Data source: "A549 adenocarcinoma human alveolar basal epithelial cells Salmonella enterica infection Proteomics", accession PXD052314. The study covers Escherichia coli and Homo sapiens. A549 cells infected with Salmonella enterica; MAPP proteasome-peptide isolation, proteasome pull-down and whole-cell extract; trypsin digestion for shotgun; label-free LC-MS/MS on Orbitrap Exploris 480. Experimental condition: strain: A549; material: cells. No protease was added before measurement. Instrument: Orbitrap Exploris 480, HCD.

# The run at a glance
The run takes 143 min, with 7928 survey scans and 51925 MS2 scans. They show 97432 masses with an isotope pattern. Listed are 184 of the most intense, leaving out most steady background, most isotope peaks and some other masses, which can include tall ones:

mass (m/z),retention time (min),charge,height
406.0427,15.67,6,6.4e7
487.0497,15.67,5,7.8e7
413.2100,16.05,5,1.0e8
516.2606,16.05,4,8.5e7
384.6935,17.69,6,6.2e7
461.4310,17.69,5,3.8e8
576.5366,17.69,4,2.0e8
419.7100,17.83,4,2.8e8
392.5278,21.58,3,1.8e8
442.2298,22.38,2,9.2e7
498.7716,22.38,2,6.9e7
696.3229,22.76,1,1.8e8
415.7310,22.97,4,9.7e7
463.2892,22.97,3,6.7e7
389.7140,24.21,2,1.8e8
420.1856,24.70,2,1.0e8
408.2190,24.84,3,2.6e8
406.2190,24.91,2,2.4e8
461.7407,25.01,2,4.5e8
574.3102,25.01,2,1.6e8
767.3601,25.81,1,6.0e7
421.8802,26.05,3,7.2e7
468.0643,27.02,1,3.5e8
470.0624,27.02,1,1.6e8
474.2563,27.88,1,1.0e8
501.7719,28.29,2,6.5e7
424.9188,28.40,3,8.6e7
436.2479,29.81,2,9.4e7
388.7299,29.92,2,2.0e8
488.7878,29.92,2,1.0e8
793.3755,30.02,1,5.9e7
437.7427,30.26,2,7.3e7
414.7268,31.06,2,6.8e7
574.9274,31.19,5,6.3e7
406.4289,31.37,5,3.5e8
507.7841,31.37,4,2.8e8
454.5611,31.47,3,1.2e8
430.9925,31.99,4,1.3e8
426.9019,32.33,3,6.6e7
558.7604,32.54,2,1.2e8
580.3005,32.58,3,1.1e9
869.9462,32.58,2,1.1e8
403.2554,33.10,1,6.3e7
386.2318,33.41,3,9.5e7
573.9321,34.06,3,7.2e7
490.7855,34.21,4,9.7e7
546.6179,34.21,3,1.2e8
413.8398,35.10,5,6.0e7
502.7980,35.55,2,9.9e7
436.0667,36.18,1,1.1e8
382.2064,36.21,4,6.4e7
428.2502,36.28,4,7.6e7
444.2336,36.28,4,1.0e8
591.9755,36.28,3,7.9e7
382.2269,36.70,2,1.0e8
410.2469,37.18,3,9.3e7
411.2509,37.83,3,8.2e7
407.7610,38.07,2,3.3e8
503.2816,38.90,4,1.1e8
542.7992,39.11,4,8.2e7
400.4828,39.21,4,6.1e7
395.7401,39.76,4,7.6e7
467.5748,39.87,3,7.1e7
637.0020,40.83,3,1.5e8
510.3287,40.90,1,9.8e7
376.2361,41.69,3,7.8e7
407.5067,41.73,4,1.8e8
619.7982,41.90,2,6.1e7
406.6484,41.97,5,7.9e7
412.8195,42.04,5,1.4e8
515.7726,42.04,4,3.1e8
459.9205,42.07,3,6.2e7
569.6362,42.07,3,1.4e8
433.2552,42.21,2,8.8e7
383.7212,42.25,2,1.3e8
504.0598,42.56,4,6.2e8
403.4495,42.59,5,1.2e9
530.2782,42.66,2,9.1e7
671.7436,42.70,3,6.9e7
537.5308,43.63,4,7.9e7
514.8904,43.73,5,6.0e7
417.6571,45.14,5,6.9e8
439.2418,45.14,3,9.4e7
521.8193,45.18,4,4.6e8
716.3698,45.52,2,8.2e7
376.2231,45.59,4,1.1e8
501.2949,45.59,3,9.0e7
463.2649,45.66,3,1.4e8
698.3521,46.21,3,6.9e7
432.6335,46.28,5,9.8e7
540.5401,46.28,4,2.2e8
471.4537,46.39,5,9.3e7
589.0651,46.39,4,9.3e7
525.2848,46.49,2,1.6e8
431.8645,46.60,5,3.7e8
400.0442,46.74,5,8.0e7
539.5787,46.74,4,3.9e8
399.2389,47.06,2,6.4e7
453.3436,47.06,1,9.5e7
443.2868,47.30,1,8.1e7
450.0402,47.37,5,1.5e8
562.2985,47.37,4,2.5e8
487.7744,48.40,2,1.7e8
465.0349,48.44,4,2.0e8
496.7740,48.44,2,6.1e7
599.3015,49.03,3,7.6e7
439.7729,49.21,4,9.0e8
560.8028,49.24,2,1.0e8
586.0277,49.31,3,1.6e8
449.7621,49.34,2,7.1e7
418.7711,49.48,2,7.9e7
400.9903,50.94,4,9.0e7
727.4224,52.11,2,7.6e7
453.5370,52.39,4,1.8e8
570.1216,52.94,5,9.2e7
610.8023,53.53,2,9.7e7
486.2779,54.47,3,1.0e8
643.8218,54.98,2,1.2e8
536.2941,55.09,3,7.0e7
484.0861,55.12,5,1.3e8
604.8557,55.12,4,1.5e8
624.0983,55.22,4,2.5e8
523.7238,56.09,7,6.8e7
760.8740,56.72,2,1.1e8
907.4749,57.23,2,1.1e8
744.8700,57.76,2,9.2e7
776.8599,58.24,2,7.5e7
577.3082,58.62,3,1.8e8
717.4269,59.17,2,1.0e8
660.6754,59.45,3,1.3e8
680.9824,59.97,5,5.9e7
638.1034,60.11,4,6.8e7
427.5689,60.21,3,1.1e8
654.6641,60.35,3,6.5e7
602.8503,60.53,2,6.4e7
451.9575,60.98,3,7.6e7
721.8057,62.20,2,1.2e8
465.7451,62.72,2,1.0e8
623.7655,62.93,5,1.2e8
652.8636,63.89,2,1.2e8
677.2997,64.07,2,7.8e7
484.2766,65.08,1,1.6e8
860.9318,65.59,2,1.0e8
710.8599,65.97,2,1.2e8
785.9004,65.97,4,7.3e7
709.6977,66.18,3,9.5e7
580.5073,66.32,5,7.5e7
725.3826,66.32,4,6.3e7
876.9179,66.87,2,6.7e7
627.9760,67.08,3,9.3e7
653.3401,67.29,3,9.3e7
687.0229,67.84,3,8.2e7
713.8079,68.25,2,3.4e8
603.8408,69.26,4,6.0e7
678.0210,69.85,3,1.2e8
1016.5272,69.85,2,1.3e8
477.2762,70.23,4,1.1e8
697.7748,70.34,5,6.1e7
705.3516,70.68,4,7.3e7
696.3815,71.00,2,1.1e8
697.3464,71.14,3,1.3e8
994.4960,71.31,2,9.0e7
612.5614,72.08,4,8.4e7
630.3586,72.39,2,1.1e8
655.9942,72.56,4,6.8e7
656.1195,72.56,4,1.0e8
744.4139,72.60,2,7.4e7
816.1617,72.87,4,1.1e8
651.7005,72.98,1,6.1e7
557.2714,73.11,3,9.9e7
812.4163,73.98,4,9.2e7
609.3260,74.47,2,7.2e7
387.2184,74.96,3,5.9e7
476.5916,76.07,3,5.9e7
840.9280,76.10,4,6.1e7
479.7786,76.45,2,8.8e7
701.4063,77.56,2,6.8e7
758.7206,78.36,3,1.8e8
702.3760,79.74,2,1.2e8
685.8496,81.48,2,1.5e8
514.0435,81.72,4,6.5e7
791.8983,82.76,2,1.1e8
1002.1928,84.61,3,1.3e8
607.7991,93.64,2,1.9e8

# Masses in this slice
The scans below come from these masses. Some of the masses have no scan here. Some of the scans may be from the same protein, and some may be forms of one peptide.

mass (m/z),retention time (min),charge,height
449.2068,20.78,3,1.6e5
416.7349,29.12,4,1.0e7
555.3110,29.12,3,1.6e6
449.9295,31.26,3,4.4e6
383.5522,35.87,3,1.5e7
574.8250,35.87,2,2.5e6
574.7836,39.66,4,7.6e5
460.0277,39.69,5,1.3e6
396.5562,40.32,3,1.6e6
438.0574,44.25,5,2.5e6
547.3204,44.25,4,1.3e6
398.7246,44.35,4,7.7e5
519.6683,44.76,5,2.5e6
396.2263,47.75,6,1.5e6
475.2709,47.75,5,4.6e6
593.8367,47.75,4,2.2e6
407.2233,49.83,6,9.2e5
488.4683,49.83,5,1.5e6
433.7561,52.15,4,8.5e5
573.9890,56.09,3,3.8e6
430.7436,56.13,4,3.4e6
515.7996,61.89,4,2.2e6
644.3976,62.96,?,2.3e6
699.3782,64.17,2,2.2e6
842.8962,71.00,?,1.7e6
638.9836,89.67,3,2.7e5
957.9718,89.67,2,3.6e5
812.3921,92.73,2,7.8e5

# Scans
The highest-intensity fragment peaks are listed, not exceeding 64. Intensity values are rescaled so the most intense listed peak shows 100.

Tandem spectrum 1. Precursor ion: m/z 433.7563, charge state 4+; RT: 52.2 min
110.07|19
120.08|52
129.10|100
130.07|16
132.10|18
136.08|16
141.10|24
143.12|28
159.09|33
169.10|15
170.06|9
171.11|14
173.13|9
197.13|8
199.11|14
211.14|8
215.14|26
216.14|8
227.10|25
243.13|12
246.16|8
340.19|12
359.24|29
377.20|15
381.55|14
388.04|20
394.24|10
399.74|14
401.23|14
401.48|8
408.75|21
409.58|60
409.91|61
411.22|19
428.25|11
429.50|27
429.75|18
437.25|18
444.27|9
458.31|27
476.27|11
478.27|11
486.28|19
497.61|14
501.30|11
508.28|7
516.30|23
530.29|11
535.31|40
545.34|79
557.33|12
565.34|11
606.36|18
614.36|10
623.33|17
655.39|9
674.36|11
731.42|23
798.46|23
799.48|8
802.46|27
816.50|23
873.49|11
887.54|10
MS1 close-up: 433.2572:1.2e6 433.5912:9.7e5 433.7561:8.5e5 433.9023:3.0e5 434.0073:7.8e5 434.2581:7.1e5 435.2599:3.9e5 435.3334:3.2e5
Interpretation: KFGERALKAWSVARL
Conf.: 98%
Assigned peaks: 132.10: y1, 359.24: y3, 458.31: y4, 545.34: y5, 731.42: y6, 486.28: y13^3, 535.31: y14^3, 802.46: b7, 429.50: parent-NH3^4, 120.08: immonium F, 159.09: immonium W, 429.75: parent-NH3^4 13C

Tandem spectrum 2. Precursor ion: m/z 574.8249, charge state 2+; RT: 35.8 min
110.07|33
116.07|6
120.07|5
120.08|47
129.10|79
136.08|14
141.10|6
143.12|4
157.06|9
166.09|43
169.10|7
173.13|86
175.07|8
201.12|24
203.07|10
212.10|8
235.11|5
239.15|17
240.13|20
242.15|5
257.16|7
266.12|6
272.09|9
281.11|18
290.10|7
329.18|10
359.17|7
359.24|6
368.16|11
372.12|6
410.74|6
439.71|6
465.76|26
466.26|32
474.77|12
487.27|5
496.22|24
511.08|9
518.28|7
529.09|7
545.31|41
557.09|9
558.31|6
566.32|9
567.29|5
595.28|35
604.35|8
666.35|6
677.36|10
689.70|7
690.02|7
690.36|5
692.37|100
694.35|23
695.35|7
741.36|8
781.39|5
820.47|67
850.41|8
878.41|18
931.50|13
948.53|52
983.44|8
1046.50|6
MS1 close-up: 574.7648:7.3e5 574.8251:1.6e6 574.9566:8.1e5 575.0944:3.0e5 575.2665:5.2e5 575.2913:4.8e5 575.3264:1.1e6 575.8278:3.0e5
Interpretation: SIQKFGERAL
Conf.: 99%
Assigned peaks: 359.24: y3, 545.31: y5, 692.37: y6, 820.47: y7, 410.74: y7^2, 948.53: y8, 474.77: y8^2, 201.12: b2, 329.18: b3, 604.35: b5, 931.50: y8-NH3, 465.76: y8-H2O^2, 466.26: y8-NH3^2, 173.13: a2, 566.32: parent-NH3^2, 242.15: internal IQ, 257.16: internal QK, 120.08: immonium F
Probably co-isolated: TEHQVVSSDF (2+), giving 166.09: y1, 281.11: y2, 368.16: b3, 496.22: b4, 595.28: b5, 694.35: b6, 781.39: b7, 983.44: b9

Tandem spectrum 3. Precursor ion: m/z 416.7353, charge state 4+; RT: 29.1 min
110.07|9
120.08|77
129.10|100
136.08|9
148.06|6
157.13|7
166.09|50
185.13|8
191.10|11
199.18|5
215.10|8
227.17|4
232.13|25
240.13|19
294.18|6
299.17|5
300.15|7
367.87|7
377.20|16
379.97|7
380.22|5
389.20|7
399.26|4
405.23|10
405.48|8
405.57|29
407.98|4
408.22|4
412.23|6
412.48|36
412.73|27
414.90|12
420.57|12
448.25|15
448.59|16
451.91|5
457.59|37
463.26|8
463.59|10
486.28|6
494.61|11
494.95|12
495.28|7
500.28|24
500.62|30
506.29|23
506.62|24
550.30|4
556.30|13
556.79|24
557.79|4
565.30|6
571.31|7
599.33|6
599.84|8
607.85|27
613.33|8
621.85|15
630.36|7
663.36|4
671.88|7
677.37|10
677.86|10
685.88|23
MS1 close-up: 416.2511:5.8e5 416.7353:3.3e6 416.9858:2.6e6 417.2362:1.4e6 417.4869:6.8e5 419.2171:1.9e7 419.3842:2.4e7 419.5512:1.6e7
Interpretation: SARQRLRCASIQKF
Conf.: 90%
Assigned peaks: 166.09: y1, 294.18: y2, 599.33: b5, 565.30: b10^2, 377.20: b10^3, 621.85: b11^2, 414.90: b11^3, 685.88: b12^2, 457.59: b12^3, 500.28: b13^3, 556.30: b10-H2O^2, 556.79: b10-NH3^2, 613.33: b11-NH3^2, 677.37: b12-NH3^2, 412.23: parent-H2O^4, 412.48: parent-NH3^4, 120.08: immonium F, 412.73: parent-NH3^4 13C, 500.62: b13^3 13C

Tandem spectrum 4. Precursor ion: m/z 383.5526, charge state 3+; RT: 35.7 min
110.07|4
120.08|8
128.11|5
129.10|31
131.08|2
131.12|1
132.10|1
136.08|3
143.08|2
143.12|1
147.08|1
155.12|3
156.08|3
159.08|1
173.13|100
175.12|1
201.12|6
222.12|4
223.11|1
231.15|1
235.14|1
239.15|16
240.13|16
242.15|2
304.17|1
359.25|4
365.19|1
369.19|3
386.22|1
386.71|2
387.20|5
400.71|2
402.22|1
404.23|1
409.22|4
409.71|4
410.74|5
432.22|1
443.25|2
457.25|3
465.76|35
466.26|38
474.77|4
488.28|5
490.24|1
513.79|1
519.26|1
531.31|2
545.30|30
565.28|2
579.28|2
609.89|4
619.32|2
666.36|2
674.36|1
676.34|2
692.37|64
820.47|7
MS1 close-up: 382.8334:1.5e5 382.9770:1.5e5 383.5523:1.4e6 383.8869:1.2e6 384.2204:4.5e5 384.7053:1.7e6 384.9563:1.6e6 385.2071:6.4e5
The same neutral mass as scan 2, in a different charge state and at about the same time. The peaks in common include that scan's b2, y5, y6, y7, y7^2 and y8^2.
Interpretation: SIQKFGERAL
Conf.: 99%
Assigned peaks: 132.10: y1, 488.28: y4, 545.30: y5, 692.37: y6, 820.47: y7, 410.74: y7^2, 474.77: y8^2, 531.31: y9^2, 201.12: b2, 674.36: y6-H2O, 402.22: y7-NH3^2, 465.76: y8-H2O^2, 466.26: y8-NH3^2, 173.13: a2, 242.15: internal IQ, 404.23: internal QKF, 490.24: internal FGER, 120.08: immonium F

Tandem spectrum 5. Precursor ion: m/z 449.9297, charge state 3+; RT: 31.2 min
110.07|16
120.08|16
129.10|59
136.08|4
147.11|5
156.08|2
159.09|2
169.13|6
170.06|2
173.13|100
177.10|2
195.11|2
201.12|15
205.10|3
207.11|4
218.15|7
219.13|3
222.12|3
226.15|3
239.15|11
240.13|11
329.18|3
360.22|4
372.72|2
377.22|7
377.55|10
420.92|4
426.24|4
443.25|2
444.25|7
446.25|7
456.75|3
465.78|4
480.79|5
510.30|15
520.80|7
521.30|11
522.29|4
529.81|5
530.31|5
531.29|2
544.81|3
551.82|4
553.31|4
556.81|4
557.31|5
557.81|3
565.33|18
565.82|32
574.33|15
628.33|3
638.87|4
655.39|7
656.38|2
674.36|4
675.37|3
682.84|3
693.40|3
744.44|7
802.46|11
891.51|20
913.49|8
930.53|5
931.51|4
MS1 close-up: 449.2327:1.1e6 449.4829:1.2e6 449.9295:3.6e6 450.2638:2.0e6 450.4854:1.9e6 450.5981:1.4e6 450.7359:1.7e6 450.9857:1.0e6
Compared with scan 4, this peptide measures about 199.13 Da heavier. Recurring here: scan 4's b2. Moved by the same mass, divided by the ion's charge: scan 4's y5 to 744.44 (y7 here), y6 to 891.51 (y8 here), y7^2 to 510.30 (y9^2 here), y8^2 to 574.33 (y10^2 here).
Interpretation: SIQKFGERALKA
Conf.: 90%
Assigned peaks: 218.15: y2, 744.44: y7, 372.72: y7^2, 891.51: y8, 510.30: y9^2, 574.33: y10^2, 420.92: y11^3, 201.12: b2, 329.18: b3, 565.82: b10^2, 565.33: y10-H2O^2, 556.81: b10-H2O^2, 557.31: b10-NH3^2, 173.13: a2, 444.25: parent-NH3^3, 177.10: internal FG-CO, 205.10: internal FG, 120.08: immonium F

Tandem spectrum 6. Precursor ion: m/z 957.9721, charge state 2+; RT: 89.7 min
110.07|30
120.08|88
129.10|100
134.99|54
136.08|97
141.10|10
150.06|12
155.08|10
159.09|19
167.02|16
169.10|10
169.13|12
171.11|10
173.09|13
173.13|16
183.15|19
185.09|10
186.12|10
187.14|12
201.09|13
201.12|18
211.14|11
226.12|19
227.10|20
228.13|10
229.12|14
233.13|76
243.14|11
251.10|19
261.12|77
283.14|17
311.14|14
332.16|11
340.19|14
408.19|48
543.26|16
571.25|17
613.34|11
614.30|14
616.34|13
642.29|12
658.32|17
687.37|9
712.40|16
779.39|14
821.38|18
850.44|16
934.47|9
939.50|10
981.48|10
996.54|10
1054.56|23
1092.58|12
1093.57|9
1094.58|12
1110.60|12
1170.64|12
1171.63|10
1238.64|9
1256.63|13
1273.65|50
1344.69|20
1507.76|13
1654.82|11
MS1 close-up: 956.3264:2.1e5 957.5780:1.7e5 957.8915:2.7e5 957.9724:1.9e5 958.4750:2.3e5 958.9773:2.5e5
Interpretation: PYFYAPELLYYANKY
Conf.: 99%
Assigned peaks: 658.32: y5, 821.38: y6, 934.47: y7, 1273.65: y10, 1344.69: y11, 1507.76: y12, 1654.82: y13, 261.12: b2, 408.19: b3, 571.25: b4, 642.29: b5, 981.48: b8, 1094.58: b9, 1256.63: y10-NH3, 233.13: a2, 543.26: a4, 614.30: a5, 141.10: internal AP-CO, 169.10: internal AP, 227.10: internal PE, 283.14: internal YF-CO, 311.14: internal YF, 332.16: internal YAP, 340.19: internal PEL, 616.34: internal PELLY, 120.08: immonium F, 136.08: immonium Y

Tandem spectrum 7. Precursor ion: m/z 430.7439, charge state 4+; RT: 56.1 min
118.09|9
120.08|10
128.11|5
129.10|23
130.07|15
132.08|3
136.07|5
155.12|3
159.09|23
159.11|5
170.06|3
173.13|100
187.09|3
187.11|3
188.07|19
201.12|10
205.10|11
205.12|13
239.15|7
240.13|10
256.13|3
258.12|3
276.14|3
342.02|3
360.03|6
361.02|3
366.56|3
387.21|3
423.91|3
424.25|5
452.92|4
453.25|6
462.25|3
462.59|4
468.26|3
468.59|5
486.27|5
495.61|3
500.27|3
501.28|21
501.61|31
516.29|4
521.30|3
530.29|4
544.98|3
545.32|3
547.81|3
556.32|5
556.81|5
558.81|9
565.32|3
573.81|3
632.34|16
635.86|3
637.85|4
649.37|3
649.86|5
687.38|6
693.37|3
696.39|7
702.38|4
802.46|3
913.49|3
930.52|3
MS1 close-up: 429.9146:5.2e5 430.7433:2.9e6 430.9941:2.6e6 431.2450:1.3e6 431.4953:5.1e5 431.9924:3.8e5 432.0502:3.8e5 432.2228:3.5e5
Compared with scan 5, the neutral mass is about 372.18 Da heavier. Recurring here: that scan's b2. Moved by the same mass, divided by the ion's charge: scan 5's y7^2 to 558.81 (y10^2 here), y9^2 to 696.39 (y12^2 here), y11^3 to 544.98 (y14^3 here).
Interpretation: SIQKFGERALKAWSV
Conf.: 99%
Assigned peaks: 118.09: y1, 205.12: y2, 558.81: y10^2, 632.34: y11^2, 696.39: y12^2, 544.98: y14^3, 201.12: b2, 187.11: y2-H2O, 521.30: y9-H2O^2, 500.27: b9-H2O^2, 556.81: b10-H2O^2, 173.13: a2, 205.10: internal FG, 258.12: internal AW, 120.08: immonium F, 159.09: immonium W

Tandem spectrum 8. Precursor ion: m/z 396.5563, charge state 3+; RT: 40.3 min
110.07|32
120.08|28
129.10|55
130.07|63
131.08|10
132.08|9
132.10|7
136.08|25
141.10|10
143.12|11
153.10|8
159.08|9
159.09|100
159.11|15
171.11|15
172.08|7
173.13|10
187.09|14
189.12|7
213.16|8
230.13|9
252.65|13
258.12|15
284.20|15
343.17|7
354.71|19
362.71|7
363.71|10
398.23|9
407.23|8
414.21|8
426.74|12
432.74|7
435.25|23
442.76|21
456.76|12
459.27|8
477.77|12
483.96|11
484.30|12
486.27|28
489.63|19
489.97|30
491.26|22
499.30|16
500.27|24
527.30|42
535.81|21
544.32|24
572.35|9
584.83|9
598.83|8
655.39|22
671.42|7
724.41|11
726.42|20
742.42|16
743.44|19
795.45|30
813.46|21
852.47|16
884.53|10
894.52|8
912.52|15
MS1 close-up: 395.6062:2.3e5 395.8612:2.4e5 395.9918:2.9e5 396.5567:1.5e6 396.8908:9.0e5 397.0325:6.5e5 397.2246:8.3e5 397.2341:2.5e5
Interpretation: GERALKAWSVA
Conf.: 99%
Assigned peaks: 189.12: y2, 343.17: b3, 414.21: b4, 527.30: b5, 655.39: b6, 726.42: b7, 363.71: b7^2, 912.52: b8, 456.76: b8^2, 500.27: b9^2, 171.11: y2-H2O, 354.71: b7-H2O^2, 491.26: b9-H2O^2, 159.08: a2, 499.30: a5, 159.09: immonium W

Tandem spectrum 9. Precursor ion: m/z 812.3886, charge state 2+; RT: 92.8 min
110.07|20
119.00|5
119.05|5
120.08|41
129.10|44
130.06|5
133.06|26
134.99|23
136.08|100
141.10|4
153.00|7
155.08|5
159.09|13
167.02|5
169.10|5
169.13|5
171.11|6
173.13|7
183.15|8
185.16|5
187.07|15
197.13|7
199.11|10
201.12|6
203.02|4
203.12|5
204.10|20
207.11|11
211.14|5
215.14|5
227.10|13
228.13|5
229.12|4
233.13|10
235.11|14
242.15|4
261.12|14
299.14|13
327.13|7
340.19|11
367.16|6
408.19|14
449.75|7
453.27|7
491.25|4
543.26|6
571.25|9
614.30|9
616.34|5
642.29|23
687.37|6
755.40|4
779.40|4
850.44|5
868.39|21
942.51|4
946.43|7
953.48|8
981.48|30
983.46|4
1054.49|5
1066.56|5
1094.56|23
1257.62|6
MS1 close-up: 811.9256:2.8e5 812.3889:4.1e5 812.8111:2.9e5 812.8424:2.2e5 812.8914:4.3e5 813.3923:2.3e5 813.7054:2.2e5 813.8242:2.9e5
Relative to scan 6, the neutral mass is about 291.17 Da lighter. The peaks in common include that scan's b2, b3, b5, b8 and b9. Shifted by that mass: that scan's y5 to 367.16 (y3 here).
Interpretation: PYFYAPELLYYAN
Conf.: 99%
Assigned peaks: 133.06: y1, 204.10: y2, 367.16: y3, 261.12: b2, 408.19: b3, 642.29: b5, 868.39: b7, 981.48: b8, 1094.56: b9, 1257.62: b10, 187.07: y2-NH3, 233.13: a2, 614.30: a5, 953.48: a8, 1066.56: a9, 141.10: internal AP-CO, 169.10: internal AP, 199.11: internal PE-CO, 207.11: internal YA-CO, 227.10: internal PE, 235.11: internal YA, 299.14: internal YY-CO, 327.13: internal YY, 340.19: internal PEL, 453.27: internal PELL, 779.40: internal PELLYY, 120.08: immonium F, 136.08: immonium Y

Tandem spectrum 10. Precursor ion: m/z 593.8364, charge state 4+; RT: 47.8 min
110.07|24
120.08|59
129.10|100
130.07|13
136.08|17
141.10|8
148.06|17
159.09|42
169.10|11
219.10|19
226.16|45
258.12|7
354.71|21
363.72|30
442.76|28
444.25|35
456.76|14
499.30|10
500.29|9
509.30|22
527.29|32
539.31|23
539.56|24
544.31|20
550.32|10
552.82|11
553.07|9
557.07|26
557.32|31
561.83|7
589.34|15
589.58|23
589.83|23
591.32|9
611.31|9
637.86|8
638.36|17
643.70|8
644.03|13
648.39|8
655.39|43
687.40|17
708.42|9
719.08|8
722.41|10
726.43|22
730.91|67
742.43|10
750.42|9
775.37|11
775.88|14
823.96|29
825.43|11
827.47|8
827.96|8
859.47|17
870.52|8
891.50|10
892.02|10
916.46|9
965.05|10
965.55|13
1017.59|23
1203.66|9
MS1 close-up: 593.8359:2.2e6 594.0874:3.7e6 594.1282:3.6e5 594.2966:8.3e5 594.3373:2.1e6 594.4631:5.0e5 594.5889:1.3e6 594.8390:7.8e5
Against scan 8, the neutral mass is about 1184.67 Da heavier. Recurring here: scan 8's b5, b6, b7, b7^2 and b8^2.
Interpretation: GERALKAWSVARLSQKFPKAE
Conf.: 99%
Assigned peaks: 148.06: y1, 219.10: y2, 444.25: y4, 591.32: y5, 637.86: y11^2, 687.40: y12^2, 730.91: y13^2, 823.96: y14^2, 859.47: y15^2, 527.29: b5, 655.39: b6, 726.43: b7, 363.72: b7^2, 456.76: b8^2, 827.47: b15^2, 891.50: b16^2, 965.05: b17^2, 643.70: b17^3, 742.43: b20^3, 722.41: y13-NH3^2, 638.36: b6-NH3, 708.42: b7-H2O, 354.71: b7-H2O^2, 499.30: a5, 589.34: parent-H2O^4, 589.58: parent-NH3^4, 226.16: internal PK, 258.12: internal AW, 120.08: immonium F, 159.09: immonium W, 589.83: parent-NH3^4 13C, 644.03: b17^3 13C, 965.55: b17^2 13C

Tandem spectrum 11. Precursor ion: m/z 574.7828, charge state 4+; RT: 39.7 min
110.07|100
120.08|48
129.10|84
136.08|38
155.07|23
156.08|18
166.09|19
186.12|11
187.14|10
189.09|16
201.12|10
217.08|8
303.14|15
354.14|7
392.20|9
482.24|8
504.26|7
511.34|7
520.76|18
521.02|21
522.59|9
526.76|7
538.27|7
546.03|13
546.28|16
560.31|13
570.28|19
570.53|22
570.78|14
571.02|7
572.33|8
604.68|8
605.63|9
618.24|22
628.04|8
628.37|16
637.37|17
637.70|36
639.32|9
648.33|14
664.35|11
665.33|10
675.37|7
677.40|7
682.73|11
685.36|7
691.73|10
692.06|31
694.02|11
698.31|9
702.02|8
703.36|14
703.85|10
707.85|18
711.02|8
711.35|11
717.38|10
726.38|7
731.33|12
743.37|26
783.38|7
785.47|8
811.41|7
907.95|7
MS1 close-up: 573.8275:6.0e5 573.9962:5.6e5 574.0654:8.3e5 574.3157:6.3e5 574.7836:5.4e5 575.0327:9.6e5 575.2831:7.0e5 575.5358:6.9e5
Interpretation: DTHKSEIAHRFKDLGEEHF
Conf.: 99%
Assigned peaks: 166.09: y1, 303.14: y2, 618.24: y5, 731.33: y6, 639.32: y10^2, 707.85: y11^2, 743.37: y12^2, 907.95: y15^2, 605.63: y15^3, 648.33: y16^3, 694.02: y17^3, 520.76: y17^4, 546.03: y18^4, 217.08: b2, 354.14: b3, 482.24: b4, 698.31: b6, 811.41: b7, 783.38: b13^2, 522.59: b13^3, 665.33: b17^3, 711.02: b18^3, 717.38: b12-NH3^2, 189.09: a2, 570.28: parent-H2O^4, 570.53: parent-NH3^4, 110.07: immonium H, 120.08: immonium F, 521.02: y17^4 13C, 546.28: y18^4 13C, 570.78: parent-NH3^4 13C, 711.35: b18^3 13C

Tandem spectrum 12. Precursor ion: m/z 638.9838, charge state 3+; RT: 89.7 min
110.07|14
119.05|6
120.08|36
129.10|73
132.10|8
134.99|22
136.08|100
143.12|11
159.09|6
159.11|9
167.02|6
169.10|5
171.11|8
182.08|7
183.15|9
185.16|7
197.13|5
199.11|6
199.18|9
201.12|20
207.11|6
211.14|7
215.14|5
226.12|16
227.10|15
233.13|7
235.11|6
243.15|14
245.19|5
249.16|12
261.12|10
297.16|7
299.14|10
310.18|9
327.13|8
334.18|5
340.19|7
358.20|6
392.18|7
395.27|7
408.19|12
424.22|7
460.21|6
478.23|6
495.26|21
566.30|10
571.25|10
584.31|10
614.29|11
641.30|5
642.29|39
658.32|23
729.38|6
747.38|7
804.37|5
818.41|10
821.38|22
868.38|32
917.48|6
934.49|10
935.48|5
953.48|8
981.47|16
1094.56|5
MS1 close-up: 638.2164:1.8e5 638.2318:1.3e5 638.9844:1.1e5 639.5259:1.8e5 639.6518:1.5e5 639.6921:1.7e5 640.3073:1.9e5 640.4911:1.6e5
The same neutral mass as scan 6, in a different charge state and at about the same time. The peaks in common include that scan's b2, b3, b4, b5, b8, b9, y5 and y6.
Interpretation: PYFYAPELLYYANKY
Conf.: 99%
Assigned peaks: 182.08: y1, 310.18: y2, 424.22: y3, 495.26: y4, 658.32: y5, 821.38: y6, 261.12: b2, 408.19: b3, 571.25: b4, 642.29: b5, 868.38: b7, 981.47: b8, 1094.56: b9, 478.23: y4-NH3, 641.30: y5-NH3, 233.13: a2, 614.29: a5, 953.48: a8, 169.10: internal AP, 199.11: internal PE-CO, 207.11: internal YA-CO, 227.10: internal PE, 235.11: internal YA, 243.15: internal NK, 299.14: internal YY-CO, 327.13: internal YY, 340.19: internal PEL, 120.08: immonium F, 136.08: immonium Y

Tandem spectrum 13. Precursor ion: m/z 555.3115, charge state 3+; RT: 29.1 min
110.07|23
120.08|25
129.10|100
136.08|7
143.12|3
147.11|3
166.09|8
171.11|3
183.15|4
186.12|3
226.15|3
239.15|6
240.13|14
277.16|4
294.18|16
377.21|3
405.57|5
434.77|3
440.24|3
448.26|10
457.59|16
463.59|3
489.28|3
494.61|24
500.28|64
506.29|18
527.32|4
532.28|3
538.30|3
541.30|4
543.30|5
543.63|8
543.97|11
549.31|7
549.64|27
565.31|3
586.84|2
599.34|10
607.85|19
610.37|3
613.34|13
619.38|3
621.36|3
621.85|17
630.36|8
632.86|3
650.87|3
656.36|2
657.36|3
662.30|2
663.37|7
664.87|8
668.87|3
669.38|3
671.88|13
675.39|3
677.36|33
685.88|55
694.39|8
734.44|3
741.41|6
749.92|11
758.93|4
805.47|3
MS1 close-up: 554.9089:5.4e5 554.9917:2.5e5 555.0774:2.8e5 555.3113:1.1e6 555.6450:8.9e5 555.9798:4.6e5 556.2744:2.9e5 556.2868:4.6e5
The same neutral mass as scan 3, in a different charge state and at about the same time. Recurring here: scan 3's b5, b10^2, b11^2, b12^2, y1 and y2.
Interpretation: SARQRLRCASIQKF
Conf.: 90%
Assigned peaks: 166.09: y1, 294.18: y2, 599.34: b5, 434.77: b7^2, 565.31: b10^2, 621.85: b11^2, 685.88: b12^2, 749.92: b13^2, 277.16: y2-NH3, 613.34: b11-NH3^2, 677.36: b12-NH3^2, 741.41: b13-NH3^2, 549.31: parent-H2O^3, 549.64: parent-NH3^3, 120.08: immonium F

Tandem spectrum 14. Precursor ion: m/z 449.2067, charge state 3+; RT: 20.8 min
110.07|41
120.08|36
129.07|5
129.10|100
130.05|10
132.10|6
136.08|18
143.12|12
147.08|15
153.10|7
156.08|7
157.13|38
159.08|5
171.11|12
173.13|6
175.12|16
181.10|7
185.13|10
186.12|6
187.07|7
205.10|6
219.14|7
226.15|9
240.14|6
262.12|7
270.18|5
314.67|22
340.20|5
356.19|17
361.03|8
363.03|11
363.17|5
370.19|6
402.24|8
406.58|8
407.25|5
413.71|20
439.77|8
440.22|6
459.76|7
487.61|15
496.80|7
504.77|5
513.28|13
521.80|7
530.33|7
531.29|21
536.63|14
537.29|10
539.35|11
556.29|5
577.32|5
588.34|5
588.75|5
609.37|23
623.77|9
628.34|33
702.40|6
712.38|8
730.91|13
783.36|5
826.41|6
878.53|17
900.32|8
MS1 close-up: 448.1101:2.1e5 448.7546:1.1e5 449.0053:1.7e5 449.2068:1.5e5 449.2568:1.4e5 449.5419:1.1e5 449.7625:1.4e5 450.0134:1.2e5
Interpretation: VADESHAGCEKSL
Conf.: 90%
Assigned peaks: 132.10: y1, 219.14: y2, 623.77: y12^2, 171.11: b2, 153.10: b2-H2O, 143.12: a2, 110.07: immonium H

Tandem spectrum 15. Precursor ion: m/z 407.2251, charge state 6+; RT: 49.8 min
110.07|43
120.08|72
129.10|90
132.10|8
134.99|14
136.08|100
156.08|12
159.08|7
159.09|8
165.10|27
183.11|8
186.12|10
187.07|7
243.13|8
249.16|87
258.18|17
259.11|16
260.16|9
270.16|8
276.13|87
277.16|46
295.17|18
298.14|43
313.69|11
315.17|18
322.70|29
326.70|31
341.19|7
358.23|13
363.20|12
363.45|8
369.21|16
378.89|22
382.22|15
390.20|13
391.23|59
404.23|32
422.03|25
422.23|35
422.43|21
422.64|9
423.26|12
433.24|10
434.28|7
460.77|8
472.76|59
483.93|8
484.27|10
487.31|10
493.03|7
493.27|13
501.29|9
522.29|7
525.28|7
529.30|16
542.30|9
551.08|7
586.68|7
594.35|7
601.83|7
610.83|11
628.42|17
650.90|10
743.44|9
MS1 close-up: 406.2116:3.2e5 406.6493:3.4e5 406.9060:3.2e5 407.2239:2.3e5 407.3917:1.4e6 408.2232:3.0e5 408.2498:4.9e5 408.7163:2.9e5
Interpretation: KADEKKFWGKYLYEIARRH
Conf.: 90%
Assigned peaks: 156.08: y1, 270.16: y4^2, 326.70: y5^2, 391.23: y6^2, 472.76: y7^2, 529.30: y8^2, 610.83: y9^2, 315.17: b3, 522.29: y4-NH3, 382.22: y6-H2O^2, 601.83: y9-H2O^2, 183.11: b2-NH3, 298.14: b3-NH3, 110.07: immonium H, 120.08: immonium F, 136.08: immonium Y, 159.09: immonium W

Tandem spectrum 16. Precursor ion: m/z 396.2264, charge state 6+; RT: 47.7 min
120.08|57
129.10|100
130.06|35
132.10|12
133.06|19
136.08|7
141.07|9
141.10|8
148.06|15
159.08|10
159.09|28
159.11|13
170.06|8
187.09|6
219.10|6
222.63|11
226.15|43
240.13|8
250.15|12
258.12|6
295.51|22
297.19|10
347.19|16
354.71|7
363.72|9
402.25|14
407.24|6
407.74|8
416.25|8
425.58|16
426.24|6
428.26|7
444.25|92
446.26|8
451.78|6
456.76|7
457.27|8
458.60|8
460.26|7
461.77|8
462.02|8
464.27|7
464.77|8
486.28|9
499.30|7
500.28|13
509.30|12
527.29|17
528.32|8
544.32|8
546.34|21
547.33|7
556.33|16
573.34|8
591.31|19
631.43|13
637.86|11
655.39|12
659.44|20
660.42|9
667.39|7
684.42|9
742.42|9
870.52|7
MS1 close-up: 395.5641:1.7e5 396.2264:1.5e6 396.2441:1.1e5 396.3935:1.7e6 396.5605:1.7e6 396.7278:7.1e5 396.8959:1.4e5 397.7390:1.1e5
Same neutral mass as scan 10, at another charge and at about the same time. Recurring here: that scan's b6, b7^2, b20^3, y1, y2, y4, y5 and y11^2.
Interpretation: GERALKAWSVARLSQKFPKAE
Conf.: 99%
Assigned peaks: 148.06: y1, 219.10: y2, 347.19: y3, 444.25: y4, 222.63: y4^2, 591.31: y5, 637.86: y11^2, 425.58: y11^3, 458.60: y12^3, 527.29: b5, 655.39: b6, 363.72: b7^2, 509.30: b14^3, 742.42: b20^3, 354.71: b7-H2O^2, 159.08: a2, 499.30: a5, 297.19: internal PKA, 120.08: immonium F, 159.09: immonium W

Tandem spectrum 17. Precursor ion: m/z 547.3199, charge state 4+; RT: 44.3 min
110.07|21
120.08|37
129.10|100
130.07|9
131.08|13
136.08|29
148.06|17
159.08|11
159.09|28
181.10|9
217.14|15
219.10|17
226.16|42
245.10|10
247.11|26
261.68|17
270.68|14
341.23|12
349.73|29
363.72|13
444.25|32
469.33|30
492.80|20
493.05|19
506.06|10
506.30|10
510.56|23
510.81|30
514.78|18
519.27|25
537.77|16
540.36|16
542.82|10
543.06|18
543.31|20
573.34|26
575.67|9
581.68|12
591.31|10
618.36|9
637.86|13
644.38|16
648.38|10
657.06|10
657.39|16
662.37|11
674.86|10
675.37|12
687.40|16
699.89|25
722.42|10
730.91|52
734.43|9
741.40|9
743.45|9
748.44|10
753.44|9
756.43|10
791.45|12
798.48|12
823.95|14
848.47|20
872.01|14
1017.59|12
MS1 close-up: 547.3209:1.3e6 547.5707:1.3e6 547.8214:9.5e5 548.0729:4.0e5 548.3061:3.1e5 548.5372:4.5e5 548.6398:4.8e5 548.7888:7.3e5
Relative to scan 16, the neutral mass is about 186.06 Da lighter. Recurring here: scan 16's y1, y2, y4, y5 and y11^2. Moved by the same mass, divided by the ion's charge: that scan's b5 to 341.23 (b3 here), b6 to 469.33 (b4 here), b7^2 to 270.68 (b5^2 here).
Interpretation: RALKAWSVARLSQKFPKAE
Conf.: 99%
Assigned peaks: 148.06: y1, 219.10: y2, 444.25: y4, 591.31: y5, 637.86: y11^2, 687.40: y12^2, 730.91: y13^2, 823.95: y14^2, 341.23: b3, 469.33: b4, 540.36: b5, 270.68: b5^2, 363.72: b6^2, 734.43: b13^2, 798.48: b14^2, 872.01: b15^2, 581.68: b15^3, 261.68: b5-H2O^2, 542.82: parent-H2O^4, 543.06: parent-NH3^4, 120.08: immonium F, 159.09: immonium W, 543.31: parent-NH3^4 13C
Probably co-isolated: M(ox)PGFAPLTSR (2+), giving 245.10: b2, 573.34: y5, 644.38: y6, 791.45: y7, 848.47: y8

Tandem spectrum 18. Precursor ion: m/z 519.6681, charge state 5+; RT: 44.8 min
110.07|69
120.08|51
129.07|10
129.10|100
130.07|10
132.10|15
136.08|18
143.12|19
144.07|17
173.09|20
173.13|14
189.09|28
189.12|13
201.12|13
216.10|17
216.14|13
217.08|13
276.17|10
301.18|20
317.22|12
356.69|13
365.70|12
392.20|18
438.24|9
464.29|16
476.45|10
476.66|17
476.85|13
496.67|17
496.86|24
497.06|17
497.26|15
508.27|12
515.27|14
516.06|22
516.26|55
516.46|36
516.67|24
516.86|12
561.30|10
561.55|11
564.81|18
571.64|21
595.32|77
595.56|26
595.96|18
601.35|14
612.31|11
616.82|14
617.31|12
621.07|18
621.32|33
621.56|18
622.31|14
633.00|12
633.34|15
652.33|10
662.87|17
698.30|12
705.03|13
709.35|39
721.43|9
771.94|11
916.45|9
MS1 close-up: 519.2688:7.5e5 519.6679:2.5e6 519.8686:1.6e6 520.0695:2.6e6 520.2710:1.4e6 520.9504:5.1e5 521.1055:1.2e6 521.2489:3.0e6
Compared with scan 11, the neutral mass is about 298.20 Da heavier. Recurring here: scan 11's b2 and b6. Shifted by that mass, divided by the ion's charge: scan 11's y1 to 464.29 (y4 here), y2 to 601.35 (y5 here), y5 to 916.45 (y8 here), y15^3 to 705.03 (y18^3 here).
Interpretation: DTHKSEIAHRFKDLGEEHFKGL
Conf.: 99%
Assigned peaks: 132.10: y1, 189.12: y2, 317.22: y3, 464.29: y4, 601.35: y5, 301.18: y5^2, 201.12: y5^3, 365.70: y6^2, 916.45: y8, 515.27: y9^2, 571.64: y14^3, 595.32: y15^3, 633.00: y16^3, 705.03: y18^3, 476.45: y20^5, 496.67: y21^5, 217.08: b2, 698.30: b6, 622.31: b16^3, 356.69: y6-H2O^2, 189.09: a2, 516.06: parent-H2O^5, 516.26: parent-NH3^5, 216.14: internal KS, 276.17: internal FK, 110.07: immonium H, 120.08: immonium F, 476.66: y20^5 13C, 476.85: y20^5 13C2, 496.86: y21^5 13C, 497.06: y21^5 13C2, 497.26: y21^5 13C3, 516.46: parent-NH3^5 13C

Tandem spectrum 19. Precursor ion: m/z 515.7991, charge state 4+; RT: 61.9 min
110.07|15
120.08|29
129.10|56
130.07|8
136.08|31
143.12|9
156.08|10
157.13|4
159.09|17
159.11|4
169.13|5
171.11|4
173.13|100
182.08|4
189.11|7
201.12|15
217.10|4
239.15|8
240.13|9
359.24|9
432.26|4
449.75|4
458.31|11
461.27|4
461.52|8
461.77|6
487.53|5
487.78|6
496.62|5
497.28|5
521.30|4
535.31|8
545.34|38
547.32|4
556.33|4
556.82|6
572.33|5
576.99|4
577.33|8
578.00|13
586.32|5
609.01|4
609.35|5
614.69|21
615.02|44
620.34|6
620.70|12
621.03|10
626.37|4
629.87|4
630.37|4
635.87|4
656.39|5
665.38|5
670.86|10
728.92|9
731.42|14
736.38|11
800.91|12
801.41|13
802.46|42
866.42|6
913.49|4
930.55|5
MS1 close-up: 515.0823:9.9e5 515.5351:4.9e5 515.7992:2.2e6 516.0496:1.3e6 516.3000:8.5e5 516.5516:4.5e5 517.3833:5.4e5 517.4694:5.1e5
Compared with scan 1, the neutral mass is about 328.17 Da heavier. Shared peaks include that scan's y3, y4, y5, y6 and y14^3.
Interpretation: SIQKFGERALKAWSVARL
Conf.: 99%
Assigned peaks: 359.24: y3, 458.31: y4, 545.34: y5, 731.42: y6, 802.46: y7, 930.55: y8, 728.92: y13^2, 535.31: y14^3, 578.00: y15^3, 620.70: y16^3, 201.12: b2, 629.87: b11^2, 665.38: b12^2, 556.82: b10-H2O^2, 656.39: b12-H2O^2, 173.13: a2, 143.12: internal VA-CO, 171.11: internal VA, 120.08: immonium F, 159.09: immonium W, 630.37: b11^2 13C

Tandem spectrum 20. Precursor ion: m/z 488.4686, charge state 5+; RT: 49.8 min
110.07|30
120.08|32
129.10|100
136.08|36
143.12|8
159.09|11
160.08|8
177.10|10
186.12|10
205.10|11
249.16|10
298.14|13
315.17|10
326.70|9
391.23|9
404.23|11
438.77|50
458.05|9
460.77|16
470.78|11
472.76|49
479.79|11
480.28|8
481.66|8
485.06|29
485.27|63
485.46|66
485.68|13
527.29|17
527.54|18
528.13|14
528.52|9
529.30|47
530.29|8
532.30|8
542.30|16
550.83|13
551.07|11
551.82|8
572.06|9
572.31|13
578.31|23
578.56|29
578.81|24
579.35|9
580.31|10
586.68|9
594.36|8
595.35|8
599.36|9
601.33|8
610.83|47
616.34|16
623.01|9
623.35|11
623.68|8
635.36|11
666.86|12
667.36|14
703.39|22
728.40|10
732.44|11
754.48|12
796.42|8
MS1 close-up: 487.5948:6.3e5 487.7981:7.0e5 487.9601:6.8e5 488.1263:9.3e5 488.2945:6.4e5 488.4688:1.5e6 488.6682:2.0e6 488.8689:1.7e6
The same neutral mass as scan 15, in a different charge state and at about the same time. The peaks in common include scan 15's b3, y5^2, y6^2, y7^2, y8^2 and y9^2.
Interpretation: KADEKKFWGKYLYEIARRH
Conf.: 99%
Assigned peaks: 326.70: y5^2, 391.23: y6^2, 472.76: y7^2, 529.30: y8^2, 610.83: y9^2, 703.39: y11^2, 796.42: y12^2, 580.31: y13^3, 623.01: y14^3, 315.17: b3, 572.31: b5, 298.14: b3-NH3, 601.33: b10-NH3^2, 485.06: parent-NH3^5, 110.07: immonium H, 120.08: immonium F, 136.08: immonium Y, 159.09: immonium W, 485.27: parent-NH3^5 13C, 623.35: y14^3 13C

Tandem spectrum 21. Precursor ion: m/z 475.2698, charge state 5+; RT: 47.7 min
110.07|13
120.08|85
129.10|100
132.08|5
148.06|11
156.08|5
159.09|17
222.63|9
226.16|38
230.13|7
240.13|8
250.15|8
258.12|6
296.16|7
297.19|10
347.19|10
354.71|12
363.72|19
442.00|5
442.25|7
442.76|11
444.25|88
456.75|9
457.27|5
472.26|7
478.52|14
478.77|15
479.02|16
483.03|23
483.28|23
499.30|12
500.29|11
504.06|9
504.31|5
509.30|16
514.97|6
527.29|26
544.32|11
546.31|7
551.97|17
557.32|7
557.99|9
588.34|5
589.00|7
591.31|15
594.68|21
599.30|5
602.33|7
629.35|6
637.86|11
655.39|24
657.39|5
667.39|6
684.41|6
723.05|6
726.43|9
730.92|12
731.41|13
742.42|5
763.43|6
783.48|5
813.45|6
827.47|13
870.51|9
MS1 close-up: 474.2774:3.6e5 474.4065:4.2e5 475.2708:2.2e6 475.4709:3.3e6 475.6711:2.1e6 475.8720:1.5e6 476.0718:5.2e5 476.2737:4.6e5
The same neutral mass as scan 16, in a different charge state and at about the same time. Shared peaks include scan 16's b14^3, b20^3, y1, y3, y4, y4^2, y5 and y11^2.
Interpretation: GERALKAWSVARLSQKFPKAE
Conf.: 99%
Assigned peaks: 148.06: y1, 347.19: y3, 444.25: y4, 222.63: y4^2, 591.31: y5, 296.16: y5^2, 637.86: y11^2, 730.92: y13^2, 527.29: b5, 655.39: b6, 726.43: b7, 363.72: b7^2, 456.75: b8^2, 763.43: b14^2, 509.30: b14^3, 827.47: b15^2, 551.97: b15^3, 594.68: b16^3, 742.42: b20^3, 629.35: y11-NH3^2, 354.71: b7-H2O^2, 499.30: a5, 226.16: internal PK, 230.13: internal AW-CO, 258.12: internal AW, 297.19: internal PKA, 120.08: immonium F, 159.09: immonium W, 731.41: y13^2 13C

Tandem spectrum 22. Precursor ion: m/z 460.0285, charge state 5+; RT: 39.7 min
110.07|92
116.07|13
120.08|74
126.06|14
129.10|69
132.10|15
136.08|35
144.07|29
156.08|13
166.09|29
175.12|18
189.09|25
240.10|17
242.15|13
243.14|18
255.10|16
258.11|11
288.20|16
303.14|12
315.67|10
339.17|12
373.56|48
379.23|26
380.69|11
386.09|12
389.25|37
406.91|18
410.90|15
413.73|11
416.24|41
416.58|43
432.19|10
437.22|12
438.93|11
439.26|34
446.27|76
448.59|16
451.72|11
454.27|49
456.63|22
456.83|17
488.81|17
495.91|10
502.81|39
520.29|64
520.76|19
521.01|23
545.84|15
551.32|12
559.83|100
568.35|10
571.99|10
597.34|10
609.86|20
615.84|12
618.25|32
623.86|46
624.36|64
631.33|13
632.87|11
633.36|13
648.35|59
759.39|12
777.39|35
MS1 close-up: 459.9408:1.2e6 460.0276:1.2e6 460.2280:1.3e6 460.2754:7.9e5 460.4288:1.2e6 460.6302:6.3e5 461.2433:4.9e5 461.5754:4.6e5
The same neutral mass as scan 11, at another charge and at about the same time. Recurring here: scan 11's y1, y2 and y5.
Interpretation: DTHKSEIAHRFKDLGEEHF
Conf.: 90%
Assigned peaks: 166.09: y1, 303.14: y2, 432.19: y3, 618.25: y5, 495.91: y12^3, 189.09: a2, 456.63: parent-NH3^5, 110.07: immonium H, 120.08: immonium F, 456.83: parent-NH3^5 13C

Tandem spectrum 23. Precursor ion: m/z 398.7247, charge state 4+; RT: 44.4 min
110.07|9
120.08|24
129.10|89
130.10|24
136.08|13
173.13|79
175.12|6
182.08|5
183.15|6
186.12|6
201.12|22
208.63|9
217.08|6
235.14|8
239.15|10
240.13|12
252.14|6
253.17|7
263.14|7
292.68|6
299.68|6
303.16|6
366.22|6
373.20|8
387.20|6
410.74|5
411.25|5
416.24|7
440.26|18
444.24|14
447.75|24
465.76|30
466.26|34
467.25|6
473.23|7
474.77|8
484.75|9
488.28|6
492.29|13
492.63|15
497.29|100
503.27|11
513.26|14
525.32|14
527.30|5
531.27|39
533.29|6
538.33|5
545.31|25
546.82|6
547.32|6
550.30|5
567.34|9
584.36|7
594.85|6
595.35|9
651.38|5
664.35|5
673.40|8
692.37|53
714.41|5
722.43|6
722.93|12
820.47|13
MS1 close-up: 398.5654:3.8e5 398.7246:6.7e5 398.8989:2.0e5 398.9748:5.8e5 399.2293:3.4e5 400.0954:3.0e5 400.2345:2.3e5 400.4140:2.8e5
Compared with scan 4, this peptide measures about 443.23 Da heavier. The peaks in common include scan 4's y4, y5, y6, y7, y7^2 and y8^2.
Interpretation: LRCASIQKFGERAL
Conf.: 99%
Assigned peaks: 488.28: y4, 545.31: y5, 692.37: y6, 820.47: y7, 410.74: y7^2, 474.77: y8^2, 373.20: b3, 444.24: b4, 531.27: b5, 527.30: y5-H2O, 465.76: y8-H2O^2, 466.26: y8-NH3^2, 253.17: b2-NH3, 513.26: b5-H2O, 416.24: a4, 503.27: a5, 120.08: immonium F

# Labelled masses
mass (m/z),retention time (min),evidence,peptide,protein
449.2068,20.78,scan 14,VADESHAGCEKSL,"ALB of Bos taurus, a contaminant"
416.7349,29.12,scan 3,SARQRLRCASIQKF,"ALB of Bos taurus, a contaminant"
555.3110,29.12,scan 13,SARQRLRCASIQKF,"ALB of Bos taurus, a contaminant"
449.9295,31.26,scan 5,SIQKFGERALKA,"ALB of Bos taurus, a contaminant"
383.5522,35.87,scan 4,SIQKFGERAL,"ALB of Bos taurus, a contaminant"
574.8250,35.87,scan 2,SIQKFGERAL,"ALB of Bos taurus, a contaminant"
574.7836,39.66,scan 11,DTHKSEIAHRFKDLGEEHF,"ALB of Bos taurus, a contaminant"
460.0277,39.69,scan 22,DTHKSEIAHRFKDLGEEHF,"ALB of Bos taurus, a contaminant"
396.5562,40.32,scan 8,GERALKAWSVA,"ALB of Bos taurus, a contaminant"
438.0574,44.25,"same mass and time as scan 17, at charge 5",RALKAWSVARLSQKFPKAE,"ALB of Bos taurus, a contaminant"
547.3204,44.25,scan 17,RALKAWSVARLSQKFPKAE,"ALB of Bos taurus, a contaminant"
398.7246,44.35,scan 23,LRCASIQKFGERAL,"ALB of Bos taurus, a contaminant"
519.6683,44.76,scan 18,DTHKSEIAHRFKDLGEEHFKGL,"ALB of Bos taurus, a contaminant"
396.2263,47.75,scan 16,GERALKAWSVARLSQKFPKAE,"ALB of Bos taurus, a contaminant"
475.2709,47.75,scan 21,GERALKAWSVARLSQKFPKAE,"ALB of Bos taurus, a contaminant"
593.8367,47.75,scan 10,GERALKAWSVARLSQKFPKAE,"ALB of Bos taurus, a contaminant"
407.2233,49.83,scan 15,KADEKKFWGKYLYEIARRH,"ALB of Bos taurus, a contaminant"
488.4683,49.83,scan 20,KADEKKFWGKYLYEIARRH,"ALB of Bos taurus, a contaminant"
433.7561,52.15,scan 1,KFGERALKAWSVARL,"ALB of Bos taurus, a contaminant"
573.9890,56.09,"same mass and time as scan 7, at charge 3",SIQKFGERALKAWSV,"ALB of Bos taurus, a contaminant"
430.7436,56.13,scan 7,SIQKFGERALKAWSV,"ALB of Bos taurus, a contaminant"
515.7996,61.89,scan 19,SIQKFGERALKAWSVARL,"ALB of Bos taurus, a contaminant"
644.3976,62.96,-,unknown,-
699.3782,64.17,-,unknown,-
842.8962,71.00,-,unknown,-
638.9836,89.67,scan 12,PYFYAPELLYYANKY,"ALB of Bos taurus, a contaminant"
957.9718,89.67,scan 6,PYFYAPELLYYANKY,"ALB of Bos taurus, a contaminant"
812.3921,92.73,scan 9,PYFYAPELLYYAN,"ALB of Bos taurus, a contaminant"

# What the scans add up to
- Scans 1, 2, 3, 4, 5, 6, 7, 8, 9, 10, 11, 12, 13, 14, 15, 16, 17, 18, 19, 20, 21, 22 and 23: 16 peptides of Albumin (ALB, P02769, Bos taurus), a common contaminant. These scans cover residues 25-46, 78-90, 151-184 and 216-250 of its 607 residues.